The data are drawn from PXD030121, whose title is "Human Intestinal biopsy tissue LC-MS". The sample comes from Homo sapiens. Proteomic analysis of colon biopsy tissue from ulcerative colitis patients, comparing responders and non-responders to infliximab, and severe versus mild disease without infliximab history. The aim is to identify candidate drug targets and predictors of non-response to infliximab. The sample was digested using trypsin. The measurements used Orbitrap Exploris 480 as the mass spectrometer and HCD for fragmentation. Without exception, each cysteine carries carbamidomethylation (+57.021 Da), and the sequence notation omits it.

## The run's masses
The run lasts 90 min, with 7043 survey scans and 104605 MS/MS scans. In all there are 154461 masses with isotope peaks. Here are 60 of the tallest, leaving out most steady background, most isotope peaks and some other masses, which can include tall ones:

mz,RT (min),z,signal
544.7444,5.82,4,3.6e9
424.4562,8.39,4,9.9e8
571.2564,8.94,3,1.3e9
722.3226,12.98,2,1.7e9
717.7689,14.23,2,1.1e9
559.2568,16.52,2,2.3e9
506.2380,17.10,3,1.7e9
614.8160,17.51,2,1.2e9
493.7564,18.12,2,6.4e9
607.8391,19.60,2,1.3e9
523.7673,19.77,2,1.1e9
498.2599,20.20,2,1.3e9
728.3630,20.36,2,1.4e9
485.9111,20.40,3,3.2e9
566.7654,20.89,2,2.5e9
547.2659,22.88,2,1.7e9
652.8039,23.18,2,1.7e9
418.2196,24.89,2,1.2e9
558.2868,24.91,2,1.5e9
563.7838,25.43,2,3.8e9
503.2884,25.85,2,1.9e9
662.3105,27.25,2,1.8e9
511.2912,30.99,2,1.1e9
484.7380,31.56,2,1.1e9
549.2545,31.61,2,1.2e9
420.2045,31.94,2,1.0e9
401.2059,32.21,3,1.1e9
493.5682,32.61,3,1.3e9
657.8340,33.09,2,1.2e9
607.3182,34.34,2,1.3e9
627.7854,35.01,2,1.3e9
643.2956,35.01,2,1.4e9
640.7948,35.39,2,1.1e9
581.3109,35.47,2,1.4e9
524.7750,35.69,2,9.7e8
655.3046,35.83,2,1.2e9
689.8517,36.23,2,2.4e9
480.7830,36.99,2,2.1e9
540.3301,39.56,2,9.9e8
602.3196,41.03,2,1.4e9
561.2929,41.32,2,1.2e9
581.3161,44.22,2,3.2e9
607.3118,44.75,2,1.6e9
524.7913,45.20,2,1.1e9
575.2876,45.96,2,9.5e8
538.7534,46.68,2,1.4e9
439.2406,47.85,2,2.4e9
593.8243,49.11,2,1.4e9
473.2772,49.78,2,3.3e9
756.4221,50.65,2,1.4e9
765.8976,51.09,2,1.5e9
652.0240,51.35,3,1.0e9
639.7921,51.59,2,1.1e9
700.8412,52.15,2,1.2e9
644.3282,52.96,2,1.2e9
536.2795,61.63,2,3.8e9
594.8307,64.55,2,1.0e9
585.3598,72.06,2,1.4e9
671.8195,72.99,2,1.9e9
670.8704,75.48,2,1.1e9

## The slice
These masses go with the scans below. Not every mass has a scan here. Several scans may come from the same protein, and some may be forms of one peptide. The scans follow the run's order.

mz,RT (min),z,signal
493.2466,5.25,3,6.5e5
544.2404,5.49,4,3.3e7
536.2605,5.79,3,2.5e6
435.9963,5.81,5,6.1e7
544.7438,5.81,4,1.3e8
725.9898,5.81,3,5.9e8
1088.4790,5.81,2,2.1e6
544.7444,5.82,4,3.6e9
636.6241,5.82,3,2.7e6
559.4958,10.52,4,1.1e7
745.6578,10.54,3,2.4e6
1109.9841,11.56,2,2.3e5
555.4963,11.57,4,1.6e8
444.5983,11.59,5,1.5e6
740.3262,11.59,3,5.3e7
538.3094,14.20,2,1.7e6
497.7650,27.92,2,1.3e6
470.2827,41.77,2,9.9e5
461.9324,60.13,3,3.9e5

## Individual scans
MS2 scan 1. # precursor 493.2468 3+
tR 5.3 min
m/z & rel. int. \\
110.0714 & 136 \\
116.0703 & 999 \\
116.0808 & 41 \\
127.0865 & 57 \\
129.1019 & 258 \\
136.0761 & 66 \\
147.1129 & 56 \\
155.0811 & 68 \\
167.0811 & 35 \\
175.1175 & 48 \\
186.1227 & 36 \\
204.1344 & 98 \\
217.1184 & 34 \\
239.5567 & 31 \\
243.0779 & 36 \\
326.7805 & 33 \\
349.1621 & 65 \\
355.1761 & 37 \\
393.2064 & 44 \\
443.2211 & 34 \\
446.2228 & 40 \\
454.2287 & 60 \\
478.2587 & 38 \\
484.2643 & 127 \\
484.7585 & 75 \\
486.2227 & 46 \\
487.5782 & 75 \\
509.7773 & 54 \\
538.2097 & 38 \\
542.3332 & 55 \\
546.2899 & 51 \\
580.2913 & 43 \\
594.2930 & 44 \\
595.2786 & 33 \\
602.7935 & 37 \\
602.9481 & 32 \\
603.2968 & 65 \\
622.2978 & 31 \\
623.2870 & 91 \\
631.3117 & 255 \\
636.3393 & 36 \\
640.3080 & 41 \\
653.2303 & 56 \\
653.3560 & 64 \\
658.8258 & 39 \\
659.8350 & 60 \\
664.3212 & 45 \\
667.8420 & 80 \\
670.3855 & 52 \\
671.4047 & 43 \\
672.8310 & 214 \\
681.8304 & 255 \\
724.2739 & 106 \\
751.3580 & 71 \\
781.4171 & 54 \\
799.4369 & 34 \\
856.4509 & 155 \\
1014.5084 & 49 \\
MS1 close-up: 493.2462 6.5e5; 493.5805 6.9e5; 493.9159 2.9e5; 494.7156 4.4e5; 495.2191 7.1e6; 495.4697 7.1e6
Best hit: GPGHHHKPGLGEGTP, probability 99%
Assigned peaks:
mz,ion
116.0703,y1
217.1184,y2
155.0811,b2
349.1621,b4
486.2227,b5
623.2870,b6
509.7773,b10^2
602.7935,b12^2
631.3117,b13^2
681.8304,b14^2
594.2930,b12-17^2
622.2978,b13-18^2
672.8310,b14-18^2
127.0865,a2
487.5782,parent-17^3
454.2287,int. PGLGE
110.0714,imm. H

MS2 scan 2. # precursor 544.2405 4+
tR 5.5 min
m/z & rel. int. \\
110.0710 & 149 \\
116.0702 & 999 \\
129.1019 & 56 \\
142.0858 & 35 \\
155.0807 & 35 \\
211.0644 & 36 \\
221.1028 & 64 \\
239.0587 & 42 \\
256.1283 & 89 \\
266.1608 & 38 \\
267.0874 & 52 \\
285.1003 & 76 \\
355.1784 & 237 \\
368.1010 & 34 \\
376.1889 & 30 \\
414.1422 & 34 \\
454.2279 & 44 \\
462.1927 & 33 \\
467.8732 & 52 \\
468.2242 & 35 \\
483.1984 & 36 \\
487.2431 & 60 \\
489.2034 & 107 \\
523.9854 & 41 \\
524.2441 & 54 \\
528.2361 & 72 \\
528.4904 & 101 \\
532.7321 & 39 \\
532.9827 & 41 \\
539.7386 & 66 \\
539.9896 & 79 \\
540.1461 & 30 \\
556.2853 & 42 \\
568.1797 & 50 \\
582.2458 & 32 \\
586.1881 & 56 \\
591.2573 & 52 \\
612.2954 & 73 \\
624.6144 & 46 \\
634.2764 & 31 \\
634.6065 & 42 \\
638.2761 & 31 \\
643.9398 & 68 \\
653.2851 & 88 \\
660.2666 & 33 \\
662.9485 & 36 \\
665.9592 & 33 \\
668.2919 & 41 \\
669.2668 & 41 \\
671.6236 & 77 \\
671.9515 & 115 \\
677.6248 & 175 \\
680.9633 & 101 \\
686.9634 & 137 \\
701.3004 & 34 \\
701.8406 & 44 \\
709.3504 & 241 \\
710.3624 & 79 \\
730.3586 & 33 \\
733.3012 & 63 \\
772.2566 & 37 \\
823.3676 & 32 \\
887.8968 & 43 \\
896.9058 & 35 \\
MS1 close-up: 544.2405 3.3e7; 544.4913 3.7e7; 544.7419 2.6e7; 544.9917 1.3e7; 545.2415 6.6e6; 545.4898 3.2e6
Best hit: not identified

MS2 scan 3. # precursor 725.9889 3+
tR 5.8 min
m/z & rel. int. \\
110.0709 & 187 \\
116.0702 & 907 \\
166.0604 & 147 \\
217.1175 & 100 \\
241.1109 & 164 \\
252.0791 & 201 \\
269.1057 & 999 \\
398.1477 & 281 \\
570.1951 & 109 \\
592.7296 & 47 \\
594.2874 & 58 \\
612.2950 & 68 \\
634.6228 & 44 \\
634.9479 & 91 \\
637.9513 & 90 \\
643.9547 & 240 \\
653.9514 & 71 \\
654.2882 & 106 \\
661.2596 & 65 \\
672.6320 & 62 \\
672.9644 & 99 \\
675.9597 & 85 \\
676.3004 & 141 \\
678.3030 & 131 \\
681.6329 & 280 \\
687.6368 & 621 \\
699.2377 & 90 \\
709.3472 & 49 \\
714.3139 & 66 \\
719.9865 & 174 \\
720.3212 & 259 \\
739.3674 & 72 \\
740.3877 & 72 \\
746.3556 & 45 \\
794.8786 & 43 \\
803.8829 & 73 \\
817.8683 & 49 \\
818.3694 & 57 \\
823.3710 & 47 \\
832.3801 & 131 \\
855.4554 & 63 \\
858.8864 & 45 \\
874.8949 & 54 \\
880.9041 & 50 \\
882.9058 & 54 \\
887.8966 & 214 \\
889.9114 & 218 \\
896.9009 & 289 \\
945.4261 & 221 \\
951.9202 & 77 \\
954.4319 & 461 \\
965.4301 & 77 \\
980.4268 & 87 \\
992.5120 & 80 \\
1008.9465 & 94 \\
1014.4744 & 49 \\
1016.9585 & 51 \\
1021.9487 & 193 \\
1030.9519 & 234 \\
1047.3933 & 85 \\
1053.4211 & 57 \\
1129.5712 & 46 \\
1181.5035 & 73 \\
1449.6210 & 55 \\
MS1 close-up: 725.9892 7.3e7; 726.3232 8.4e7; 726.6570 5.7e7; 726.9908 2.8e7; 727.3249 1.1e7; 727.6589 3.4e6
Relative to scan 1, this peptide measures about 698.23 Da heavier. Shared peaks include scan 1's y1 and y2. Moved by the same mass, divided by the ion's charge: scan 1's b4 to 1047.3933 (b10 here), b10^2 to 858.8864 (b16^2 here), b12^2 to 951.9202 (b18^2 here), b13^2 to 980.4268 (b19^2 here), b14^2 to 1030.9519 (b20^2 here).
Best hit: MHEGDEGPGHHHKPGLGEGTP, probability 99%
Assigned peaks:
mz,ion
116.0702,y1
217.1175,y2
855.4554,y9
992.5120,y10
1129.5712,y11
739.3674,y15^2
803.8829,y16^2
889.9114,y18^2
954.4319,y19^2
269.1057,b2
398.1477,b3
570.1951,b5
699.2377,b6
1047.3933,b10
592.7296,b11^2
661.2596,b12^2
858.8864,b16^2
951.9202,b18^2
980.4268,b19^2
1030.9519,b20^2
612.2950,y7-18
709.3472,y8-18
794.8786,y16-18^2
880.9041,y18-18^2
945.4261,y19-18^2
1021.9487,b20-18^2
241.1109,a2
719.9865,parent-18^3
720.3212,parent-17^3
110.0709,imm. H

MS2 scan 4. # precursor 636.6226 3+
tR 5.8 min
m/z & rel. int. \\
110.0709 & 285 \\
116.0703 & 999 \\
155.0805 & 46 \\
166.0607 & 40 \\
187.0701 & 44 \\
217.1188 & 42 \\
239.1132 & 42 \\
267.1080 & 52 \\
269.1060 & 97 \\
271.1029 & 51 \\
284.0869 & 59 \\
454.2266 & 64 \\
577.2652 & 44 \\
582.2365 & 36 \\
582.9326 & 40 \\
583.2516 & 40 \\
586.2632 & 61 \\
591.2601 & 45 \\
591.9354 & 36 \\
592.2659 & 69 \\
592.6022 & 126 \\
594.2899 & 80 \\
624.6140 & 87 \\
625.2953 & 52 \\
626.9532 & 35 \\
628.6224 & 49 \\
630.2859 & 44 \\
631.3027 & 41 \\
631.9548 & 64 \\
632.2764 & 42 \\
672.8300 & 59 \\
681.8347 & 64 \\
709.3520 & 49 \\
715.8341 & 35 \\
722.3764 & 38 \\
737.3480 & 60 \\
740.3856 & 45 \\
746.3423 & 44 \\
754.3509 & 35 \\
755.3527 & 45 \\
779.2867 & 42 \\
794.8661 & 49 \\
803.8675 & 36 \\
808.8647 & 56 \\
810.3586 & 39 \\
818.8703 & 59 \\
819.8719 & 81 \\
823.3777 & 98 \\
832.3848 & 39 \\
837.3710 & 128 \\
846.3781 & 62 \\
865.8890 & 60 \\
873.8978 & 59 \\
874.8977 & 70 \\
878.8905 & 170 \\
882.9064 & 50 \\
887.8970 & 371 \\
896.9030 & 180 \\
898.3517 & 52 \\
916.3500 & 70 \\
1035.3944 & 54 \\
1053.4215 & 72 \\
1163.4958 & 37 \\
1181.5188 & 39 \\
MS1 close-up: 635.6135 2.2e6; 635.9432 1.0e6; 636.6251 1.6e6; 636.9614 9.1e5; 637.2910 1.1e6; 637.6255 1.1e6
Against scan 3, the neutral mass is about 268.10 Da lighter. The two peak together, so the shorter may have broken off the longer in the ion source. The peaks in common include that scan's y1 and y2. Shifted by that mass, divided by the ion's charge: scan 3's b10 to 779.2867 (b8 here), b19^2 to 846.3781 (b17^2 here), b20^2 to 896.9030 (b18^2 here).
Best hit: EGDEGPGHHHKPGLGEGTP, probability 75%
Assigned peaks:
mz,ion
116.0703,y1
217.1188,y2
187.0701,b2
779.2867,b8
916.3500,b9
1053.4215,b10
1181.5188,b11
591.2601,b11^2
846.3781,b17^2
896.9030,b18^2
709.3520,y8-18
625.2953,y12-17^2
284.0869,b3-18
898.3517,b9-18
1035.3944,b10-18
1163.4958,b11-18
715.8341,b14-18^2
808.8647,b16-18^2
837.3710,b17-18^2
887.8970,b18-18^2
155.0805,int. GP
454.2266,int. PGLGE
110.0709,imm. H

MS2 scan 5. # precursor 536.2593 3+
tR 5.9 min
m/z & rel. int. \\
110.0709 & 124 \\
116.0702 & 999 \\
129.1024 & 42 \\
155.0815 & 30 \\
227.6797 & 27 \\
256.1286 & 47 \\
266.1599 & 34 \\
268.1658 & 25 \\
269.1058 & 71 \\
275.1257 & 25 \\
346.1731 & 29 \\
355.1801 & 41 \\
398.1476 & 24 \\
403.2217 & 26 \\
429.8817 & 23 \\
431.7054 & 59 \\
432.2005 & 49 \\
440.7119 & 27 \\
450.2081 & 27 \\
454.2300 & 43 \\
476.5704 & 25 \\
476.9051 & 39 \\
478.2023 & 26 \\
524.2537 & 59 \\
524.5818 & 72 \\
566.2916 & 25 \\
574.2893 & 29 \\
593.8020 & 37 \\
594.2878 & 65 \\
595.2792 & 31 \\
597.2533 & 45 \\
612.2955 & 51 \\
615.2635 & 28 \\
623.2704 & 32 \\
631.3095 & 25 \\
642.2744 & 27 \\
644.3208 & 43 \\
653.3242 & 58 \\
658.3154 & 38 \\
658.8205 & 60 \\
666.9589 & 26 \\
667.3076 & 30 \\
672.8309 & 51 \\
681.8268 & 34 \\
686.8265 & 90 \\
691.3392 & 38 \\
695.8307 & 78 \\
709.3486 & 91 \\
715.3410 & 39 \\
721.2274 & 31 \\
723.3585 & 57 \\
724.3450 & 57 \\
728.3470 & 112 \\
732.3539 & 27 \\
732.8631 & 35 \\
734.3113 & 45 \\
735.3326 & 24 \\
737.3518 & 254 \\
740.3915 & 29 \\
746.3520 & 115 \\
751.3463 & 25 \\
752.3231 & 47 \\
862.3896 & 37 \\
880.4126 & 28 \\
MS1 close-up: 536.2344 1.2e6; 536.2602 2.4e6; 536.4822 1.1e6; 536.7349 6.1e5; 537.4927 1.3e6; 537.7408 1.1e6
Compared with scan 1, this peptide measures about 129.04 Da heavier. Shared peaks include that scan's y1. Moved by the same mass, divided by the ion's charge: that scan's b4 to 478.2023 (b5 here), b5 to 615.2635 (b6 here), b6 to 752.3231 (b7 here), b10^2 to 574.2893 (b11^2 here), b13^2 to 695.8307 (b14^2 here).
Best hit: EGPGHHHKPGLGEGTP, probability 75%
Assigned peaks:
mz,ion
116.0702,y1
478.2023,b5
615.2635,b6
752.3231,b7
880.4126,b8
440.7119,b8^2
574.2893,b11^2
695.8307,b14^2
746.3520,b15^2
612.2955,y7-18
709.3486,y8-18
653.3242,y13-18^2
597.2533,b6-18
734.3113,b7-18
431.7054,b8-18^2
432.2005,b8-17^2
594.2878,b12-17^2
658.3154,b13-18^2
686.8265,b14-18^2
737.3518,b15-18^2
256.1286,a3
450.2081,a5
155.0815,int. GP
266.1599,int. HK
268.1658,int. PGL
275.1257,int. HH
403.2217,int. HHK
454.2300,int. PGLGE
110.0709,imm. H
658.8205,b13-18^2 13C

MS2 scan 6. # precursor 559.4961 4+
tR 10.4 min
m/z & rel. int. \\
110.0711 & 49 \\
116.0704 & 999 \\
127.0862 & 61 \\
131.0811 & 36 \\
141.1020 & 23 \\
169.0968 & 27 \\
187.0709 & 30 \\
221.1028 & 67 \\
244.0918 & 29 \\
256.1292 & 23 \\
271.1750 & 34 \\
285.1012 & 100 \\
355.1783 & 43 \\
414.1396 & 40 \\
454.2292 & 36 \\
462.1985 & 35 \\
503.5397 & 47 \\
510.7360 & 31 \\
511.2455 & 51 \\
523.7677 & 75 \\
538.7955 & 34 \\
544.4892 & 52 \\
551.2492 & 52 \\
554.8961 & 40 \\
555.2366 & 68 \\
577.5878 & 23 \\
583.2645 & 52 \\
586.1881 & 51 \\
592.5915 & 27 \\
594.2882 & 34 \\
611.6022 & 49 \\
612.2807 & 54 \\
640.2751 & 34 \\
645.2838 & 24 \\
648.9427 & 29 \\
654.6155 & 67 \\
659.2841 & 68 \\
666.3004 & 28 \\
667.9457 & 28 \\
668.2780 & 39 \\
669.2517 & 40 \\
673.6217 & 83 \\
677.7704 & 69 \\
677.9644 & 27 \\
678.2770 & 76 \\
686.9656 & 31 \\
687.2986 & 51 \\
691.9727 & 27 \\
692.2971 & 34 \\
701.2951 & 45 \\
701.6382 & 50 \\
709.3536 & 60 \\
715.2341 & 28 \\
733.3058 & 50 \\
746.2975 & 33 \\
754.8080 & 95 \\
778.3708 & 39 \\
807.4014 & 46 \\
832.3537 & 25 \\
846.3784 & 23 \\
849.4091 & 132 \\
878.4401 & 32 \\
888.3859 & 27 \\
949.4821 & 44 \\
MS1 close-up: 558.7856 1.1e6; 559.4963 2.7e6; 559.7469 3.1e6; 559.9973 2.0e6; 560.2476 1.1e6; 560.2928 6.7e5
Best hit: M[Oxidation]HEGDEGPGHHHK[Carbamyl]PGLGEGTP, probability 85%
Assigned peaks:
mz,ion
116.0704,y1
285.1012,b2
414.1396,b3
586.1881,b5
715.2341,b6
669.2517,b12^2
754.8080,b13^2
503.5397,b13^3
554.8961,b15^3
888.3859,b16^2
592.5915,b16^3
611.6022,b17^3
654.6155,b18^3
673.6217,b19^3
256.1292,y3-18
709.3536,y8-18
221.1028,b2-64
746.2975,b13-17^2
555.2366,parent-17^4
187.0709,int. EG
244.0918,int. GEG
454.2292,int. PGLGE
110.0711,imm. H

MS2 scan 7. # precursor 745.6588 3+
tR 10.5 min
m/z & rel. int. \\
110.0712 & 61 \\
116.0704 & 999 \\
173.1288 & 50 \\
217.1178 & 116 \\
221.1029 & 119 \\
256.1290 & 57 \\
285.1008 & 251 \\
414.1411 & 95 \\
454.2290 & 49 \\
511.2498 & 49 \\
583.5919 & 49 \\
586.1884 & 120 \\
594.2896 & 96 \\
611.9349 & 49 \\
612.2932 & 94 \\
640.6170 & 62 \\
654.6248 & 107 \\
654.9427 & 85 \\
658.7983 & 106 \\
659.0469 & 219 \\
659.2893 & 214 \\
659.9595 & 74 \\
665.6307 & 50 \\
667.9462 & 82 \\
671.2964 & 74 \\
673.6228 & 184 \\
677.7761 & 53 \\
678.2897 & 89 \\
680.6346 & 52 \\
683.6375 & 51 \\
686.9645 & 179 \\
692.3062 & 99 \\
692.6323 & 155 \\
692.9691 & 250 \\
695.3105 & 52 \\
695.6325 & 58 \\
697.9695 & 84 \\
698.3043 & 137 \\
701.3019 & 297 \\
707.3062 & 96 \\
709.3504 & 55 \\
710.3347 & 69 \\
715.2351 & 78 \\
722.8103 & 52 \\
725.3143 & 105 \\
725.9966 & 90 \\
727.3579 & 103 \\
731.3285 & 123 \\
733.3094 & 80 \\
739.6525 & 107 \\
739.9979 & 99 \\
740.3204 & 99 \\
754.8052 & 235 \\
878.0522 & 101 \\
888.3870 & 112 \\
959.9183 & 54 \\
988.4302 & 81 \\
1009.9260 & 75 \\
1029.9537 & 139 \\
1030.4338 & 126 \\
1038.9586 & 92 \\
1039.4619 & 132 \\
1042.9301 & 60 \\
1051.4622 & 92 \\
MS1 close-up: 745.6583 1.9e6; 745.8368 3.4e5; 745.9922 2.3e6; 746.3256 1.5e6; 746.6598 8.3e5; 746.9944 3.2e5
Best hit: M[Oxidation]HEGDEGPGHHHK[Carbamyl]PGLGEGTP, probability 35%
Assigned peaks:
mz,ion
116.0704,y1
217.1178,y2
727.3579,y8
285.1008,b2
414.1411,b3
586.1884,b5
715.2351,b6
754.8052,b13^2
888.3870,b16^2
1009.9260,b19^2
256.1290,y3-18
612.2932,y7-18
709.3504,y8-18
221.1029,b2-64
739.6525,parent-18^3
454.2290,int. PGLGE
511.2498,int. PGLGEG
110.0712,imm. H

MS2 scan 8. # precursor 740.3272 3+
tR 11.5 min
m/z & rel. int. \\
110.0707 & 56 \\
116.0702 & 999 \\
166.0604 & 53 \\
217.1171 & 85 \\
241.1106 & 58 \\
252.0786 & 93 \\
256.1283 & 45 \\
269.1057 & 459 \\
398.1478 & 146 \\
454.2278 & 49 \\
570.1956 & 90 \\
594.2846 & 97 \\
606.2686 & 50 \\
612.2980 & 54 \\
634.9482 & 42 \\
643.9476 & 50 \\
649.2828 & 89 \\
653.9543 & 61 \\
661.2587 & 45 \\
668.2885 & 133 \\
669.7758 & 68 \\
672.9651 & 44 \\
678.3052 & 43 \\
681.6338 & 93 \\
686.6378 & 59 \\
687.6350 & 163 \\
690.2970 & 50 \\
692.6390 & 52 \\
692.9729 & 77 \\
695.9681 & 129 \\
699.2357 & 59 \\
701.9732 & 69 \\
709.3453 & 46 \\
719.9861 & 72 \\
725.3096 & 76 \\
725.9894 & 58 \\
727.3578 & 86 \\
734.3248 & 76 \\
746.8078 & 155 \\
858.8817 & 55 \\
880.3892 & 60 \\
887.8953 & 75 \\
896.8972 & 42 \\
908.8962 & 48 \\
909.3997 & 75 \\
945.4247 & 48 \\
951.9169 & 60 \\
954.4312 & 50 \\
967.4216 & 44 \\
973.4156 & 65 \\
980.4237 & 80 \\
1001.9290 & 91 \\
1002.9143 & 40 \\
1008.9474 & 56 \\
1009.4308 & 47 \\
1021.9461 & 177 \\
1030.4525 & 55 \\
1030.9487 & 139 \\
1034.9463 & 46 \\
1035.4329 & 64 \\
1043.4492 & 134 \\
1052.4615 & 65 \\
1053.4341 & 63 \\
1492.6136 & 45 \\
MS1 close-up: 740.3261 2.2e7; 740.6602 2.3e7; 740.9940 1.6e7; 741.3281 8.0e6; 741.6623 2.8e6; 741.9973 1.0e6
Against scan 6, this peptide measures about 16.00 Da lighter. The peaks in common include that scan's y1. Moved by the same mass, divided by the ion's charge: that scan's b2 to 269.1057, b3 to 398.1478, b5 to 570.1956, b6 to 699.2357, b12^2 to 661.2587.
Best hit: MHEGDEGPGHHHK[Carbamyl]PGLGEGTP, probability 90%
Assigned peaks:
mz,ion
116.0702,y1
217.1171,y2
727.3578,y8
269.1057,b2
398.1478,b3
570.1956,b5
699.2357,b6
661.2587,b12^2
1492.6136,b13
746.8078,b13^2
880.3892,b16^2
908.8962,b17^2
973.4156,b18^2
1001.9290,b19^2
1052.4615,b20^2
256.1283,y3-18
612.2980,y7-18
709.3453,y8-18
967.4216,y19-17^2
1043.4492,b20-18^2
241.1106,a2
734.3248,parent-18^3
454.2278,int. PGLGE
110.0707,imm. H
909.3997,b17^2 13C

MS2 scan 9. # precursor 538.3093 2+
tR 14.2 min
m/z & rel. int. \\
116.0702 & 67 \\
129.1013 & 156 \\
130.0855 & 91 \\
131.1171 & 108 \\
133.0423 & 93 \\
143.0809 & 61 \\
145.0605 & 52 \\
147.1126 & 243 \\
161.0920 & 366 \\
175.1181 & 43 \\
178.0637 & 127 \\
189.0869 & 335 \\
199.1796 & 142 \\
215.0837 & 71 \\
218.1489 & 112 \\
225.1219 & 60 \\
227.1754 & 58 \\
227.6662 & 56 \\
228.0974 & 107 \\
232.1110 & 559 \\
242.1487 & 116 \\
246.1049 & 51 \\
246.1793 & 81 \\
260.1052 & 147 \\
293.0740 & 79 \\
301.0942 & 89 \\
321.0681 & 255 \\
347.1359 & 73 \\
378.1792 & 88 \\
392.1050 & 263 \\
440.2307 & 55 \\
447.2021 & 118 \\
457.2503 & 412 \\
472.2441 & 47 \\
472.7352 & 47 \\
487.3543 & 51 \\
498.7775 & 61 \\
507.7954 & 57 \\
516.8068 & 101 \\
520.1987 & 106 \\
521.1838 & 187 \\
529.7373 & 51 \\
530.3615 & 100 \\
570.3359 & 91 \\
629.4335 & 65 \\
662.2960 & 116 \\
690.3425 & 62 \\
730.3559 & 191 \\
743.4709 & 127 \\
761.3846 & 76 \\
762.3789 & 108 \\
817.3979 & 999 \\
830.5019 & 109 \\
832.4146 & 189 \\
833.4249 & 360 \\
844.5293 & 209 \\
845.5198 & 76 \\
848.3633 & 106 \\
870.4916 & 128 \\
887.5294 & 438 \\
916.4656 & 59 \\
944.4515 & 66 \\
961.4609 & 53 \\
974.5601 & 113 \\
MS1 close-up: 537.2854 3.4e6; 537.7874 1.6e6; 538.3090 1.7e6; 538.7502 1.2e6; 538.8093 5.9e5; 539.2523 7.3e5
Best hit: TSGNSVK[Carbamyl]IVK, probability 90%
Assigned peaks:
mz,ion
147.1126,y1
246.1793,y2
530.3615,y4
629.4335,y5
830.5019,y7
887.5294,y8
974.5601,y9
189.0869,b2
246.1049,b3
129.1013,y1-18
130.0855,y1-17
870.4916,y8-17
228.0974,b3-18
161.0920,a2

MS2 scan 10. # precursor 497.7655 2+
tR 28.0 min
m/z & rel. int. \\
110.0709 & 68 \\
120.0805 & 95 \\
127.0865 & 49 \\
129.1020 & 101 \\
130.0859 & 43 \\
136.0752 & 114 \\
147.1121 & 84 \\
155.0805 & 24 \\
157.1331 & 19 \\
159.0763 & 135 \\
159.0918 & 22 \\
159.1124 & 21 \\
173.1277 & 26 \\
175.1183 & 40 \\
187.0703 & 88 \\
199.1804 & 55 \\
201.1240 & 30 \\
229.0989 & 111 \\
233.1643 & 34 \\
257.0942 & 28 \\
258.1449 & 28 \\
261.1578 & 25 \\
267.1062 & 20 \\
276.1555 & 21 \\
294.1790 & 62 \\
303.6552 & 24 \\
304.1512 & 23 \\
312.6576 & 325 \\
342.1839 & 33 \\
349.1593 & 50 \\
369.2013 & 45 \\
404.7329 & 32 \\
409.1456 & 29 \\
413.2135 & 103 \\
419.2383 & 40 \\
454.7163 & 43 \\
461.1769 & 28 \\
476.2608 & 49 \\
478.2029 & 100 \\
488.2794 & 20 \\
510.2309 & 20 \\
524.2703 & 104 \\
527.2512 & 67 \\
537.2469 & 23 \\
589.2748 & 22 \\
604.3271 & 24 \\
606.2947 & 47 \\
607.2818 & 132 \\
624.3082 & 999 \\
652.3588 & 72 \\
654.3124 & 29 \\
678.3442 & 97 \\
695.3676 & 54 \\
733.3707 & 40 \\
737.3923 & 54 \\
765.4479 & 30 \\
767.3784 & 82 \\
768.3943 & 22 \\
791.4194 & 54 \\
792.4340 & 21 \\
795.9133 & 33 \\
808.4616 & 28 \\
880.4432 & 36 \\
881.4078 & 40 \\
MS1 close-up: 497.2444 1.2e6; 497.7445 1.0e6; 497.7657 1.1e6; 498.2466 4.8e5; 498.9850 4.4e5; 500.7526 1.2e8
Best hit: DALK[Carbamyl]TEFK, probability 90%
Assigned peaks:
mz,ion
147.1121,y1
294.1790,y2
524.2703,y4
695.3676,y5
808.4616,y6
404.7329,y6^2
187.0703,b2
129.1020,y1-18
130.0859,y1-17
678.3442,y5-17
791.4194,y6-17
159.0763,a2
120.0805,imm. F

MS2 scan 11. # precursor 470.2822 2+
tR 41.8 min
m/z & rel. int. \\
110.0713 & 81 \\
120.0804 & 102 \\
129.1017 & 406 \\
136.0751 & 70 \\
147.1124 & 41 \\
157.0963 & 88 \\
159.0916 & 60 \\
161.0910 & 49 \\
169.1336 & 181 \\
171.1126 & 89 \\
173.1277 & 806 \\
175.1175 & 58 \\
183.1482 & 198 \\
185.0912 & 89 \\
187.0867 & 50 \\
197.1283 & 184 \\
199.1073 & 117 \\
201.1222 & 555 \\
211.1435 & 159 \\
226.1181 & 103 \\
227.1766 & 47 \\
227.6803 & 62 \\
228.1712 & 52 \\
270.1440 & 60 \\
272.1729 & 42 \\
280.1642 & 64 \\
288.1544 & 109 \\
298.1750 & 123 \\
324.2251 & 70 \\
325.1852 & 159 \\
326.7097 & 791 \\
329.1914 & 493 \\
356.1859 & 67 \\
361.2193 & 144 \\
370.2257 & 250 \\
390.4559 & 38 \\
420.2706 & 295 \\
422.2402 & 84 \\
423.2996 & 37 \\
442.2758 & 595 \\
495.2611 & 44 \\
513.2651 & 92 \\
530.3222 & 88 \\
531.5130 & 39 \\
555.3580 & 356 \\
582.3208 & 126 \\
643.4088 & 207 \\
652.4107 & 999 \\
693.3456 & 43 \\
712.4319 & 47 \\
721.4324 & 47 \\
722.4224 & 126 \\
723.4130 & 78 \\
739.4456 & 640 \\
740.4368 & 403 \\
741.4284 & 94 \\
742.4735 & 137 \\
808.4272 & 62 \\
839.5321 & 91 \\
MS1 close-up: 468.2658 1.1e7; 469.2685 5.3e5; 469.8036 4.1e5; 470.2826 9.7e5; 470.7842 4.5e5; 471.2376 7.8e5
Best hit: SLSPILPGR, probability 99%
Assigned peaks:
mz,ion
175.1175,y1
329.1914,y3
442.2758,y4
555.3580,y5
652.4107,y6
326.7097,y6^2
739.4456,y7
370.2257,y7^2
201.1222,b2
288.1544,b3
721.4324,y7-18
722.4224,y7-17
361.2193,y7-18^2
270.1440,b3-18
173.1277,a2
157.0963,int. SP-28
183.1482,int. PI-28
185.0912,int. SP
211.1435,int. PI
227.1766,int. IL
280.1642,int. LSP-18
298.1750,int. LSP
324.2251,int. PIL

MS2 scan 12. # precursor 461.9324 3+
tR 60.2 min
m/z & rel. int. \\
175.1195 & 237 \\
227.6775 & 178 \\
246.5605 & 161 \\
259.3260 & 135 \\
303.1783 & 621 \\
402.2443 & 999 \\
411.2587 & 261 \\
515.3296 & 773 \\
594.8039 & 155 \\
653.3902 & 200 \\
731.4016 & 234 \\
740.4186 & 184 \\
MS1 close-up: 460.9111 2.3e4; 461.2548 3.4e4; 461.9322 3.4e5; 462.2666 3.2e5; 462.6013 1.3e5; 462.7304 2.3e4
Best hit: LPTVLESELVQR, probability 99%
Assigned peaks:
mz,ion
175.1195,y1
303.1783,y2
402.2443,y3
515.3296,y4
731.4016,y6
411.2587,b4
653.3902,b6
740.4186,b7

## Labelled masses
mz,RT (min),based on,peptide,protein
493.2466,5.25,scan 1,GPGHHHKPGLGEGTP,S100A9
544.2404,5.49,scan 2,unassigned,-
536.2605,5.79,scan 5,EGPGHHHKPGLGEGTP (uncertain),"S100A9, if the peptide is right"
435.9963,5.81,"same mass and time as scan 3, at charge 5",MHEGDEGPGHHHKPGLGEGTP,S100A9
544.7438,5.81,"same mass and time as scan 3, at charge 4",MHEGDEGPGHHHKPGLGEGTP,S100A9
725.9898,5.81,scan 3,MHEGDEGPGHHHKPGLGEGTP,S100A9
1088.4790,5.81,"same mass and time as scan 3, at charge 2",MHEGDEGPGHHHKPGLGEGTP,S100A9
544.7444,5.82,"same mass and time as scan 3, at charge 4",MHEGDEGPGHHHKPGLGEGTP,S100A9
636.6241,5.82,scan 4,EGDEGPGHHHKPGLGEGTP (uncertain),"S100A9, if the peptide is right"
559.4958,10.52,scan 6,M[Oxidation]HEGDEGPGHHHK[Carbamyl]PGLGEGTP,S100A9
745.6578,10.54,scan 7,M[Oxidation]HEGDEGPGHHHK[Carbamyl]PGLGEGTP (only a guess),"S100A9, if the peptide is right"
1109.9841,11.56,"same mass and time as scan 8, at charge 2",MHEGDEGPGHHHK[Carbamyl]PGLGEGTP,S100A9
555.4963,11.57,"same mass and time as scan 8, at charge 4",MHEGDEGPGHHHK[Carbamyl]PGLGEGTP,S100A9
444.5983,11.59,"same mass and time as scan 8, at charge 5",MHEGDEGPGHHHK[Carbamyl]PGLGEGTP,S100A9
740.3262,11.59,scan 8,MHEGDEGPGHHHK[Carbamyl]PGLGEGTP,S100A9
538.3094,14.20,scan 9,TSGNSVK[Carbamyl]IVK,ATP5F1EP2
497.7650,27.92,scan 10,DALK[Carbamyl]TEFK,ATP5F1EP2 (or a close relative)
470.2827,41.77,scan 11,SLSPILPGR,ARHGEF18
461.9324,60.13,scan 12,LPTVLESELVQR,ARHGEF18

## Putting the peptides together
- Scans 1, 3, 6 and 8: 2 peptides of Protein S100-A9 (S100A9, P06702). These scans cover residues 94-114 of its 114 residues. Scans 4, 5 and 7 may belong here too.
- Scans 9 and 10: 2 peptides of ATP synthase subunit epsilon-like protein, mitochondrial (ATP5F1EP2, Q5VTU8). These scans cover residues 25-32 and 38-47 of its 51 residues. 1 of the peptides could also come from a close relative.
- Scans 11 and 12: 2 peptides of Rho guanine nucleotide exchange factor 18 (ARHGEF18, Q6ZSZ5). These scans cover residues 980-991 and 1289-1297 of its 1361 residues.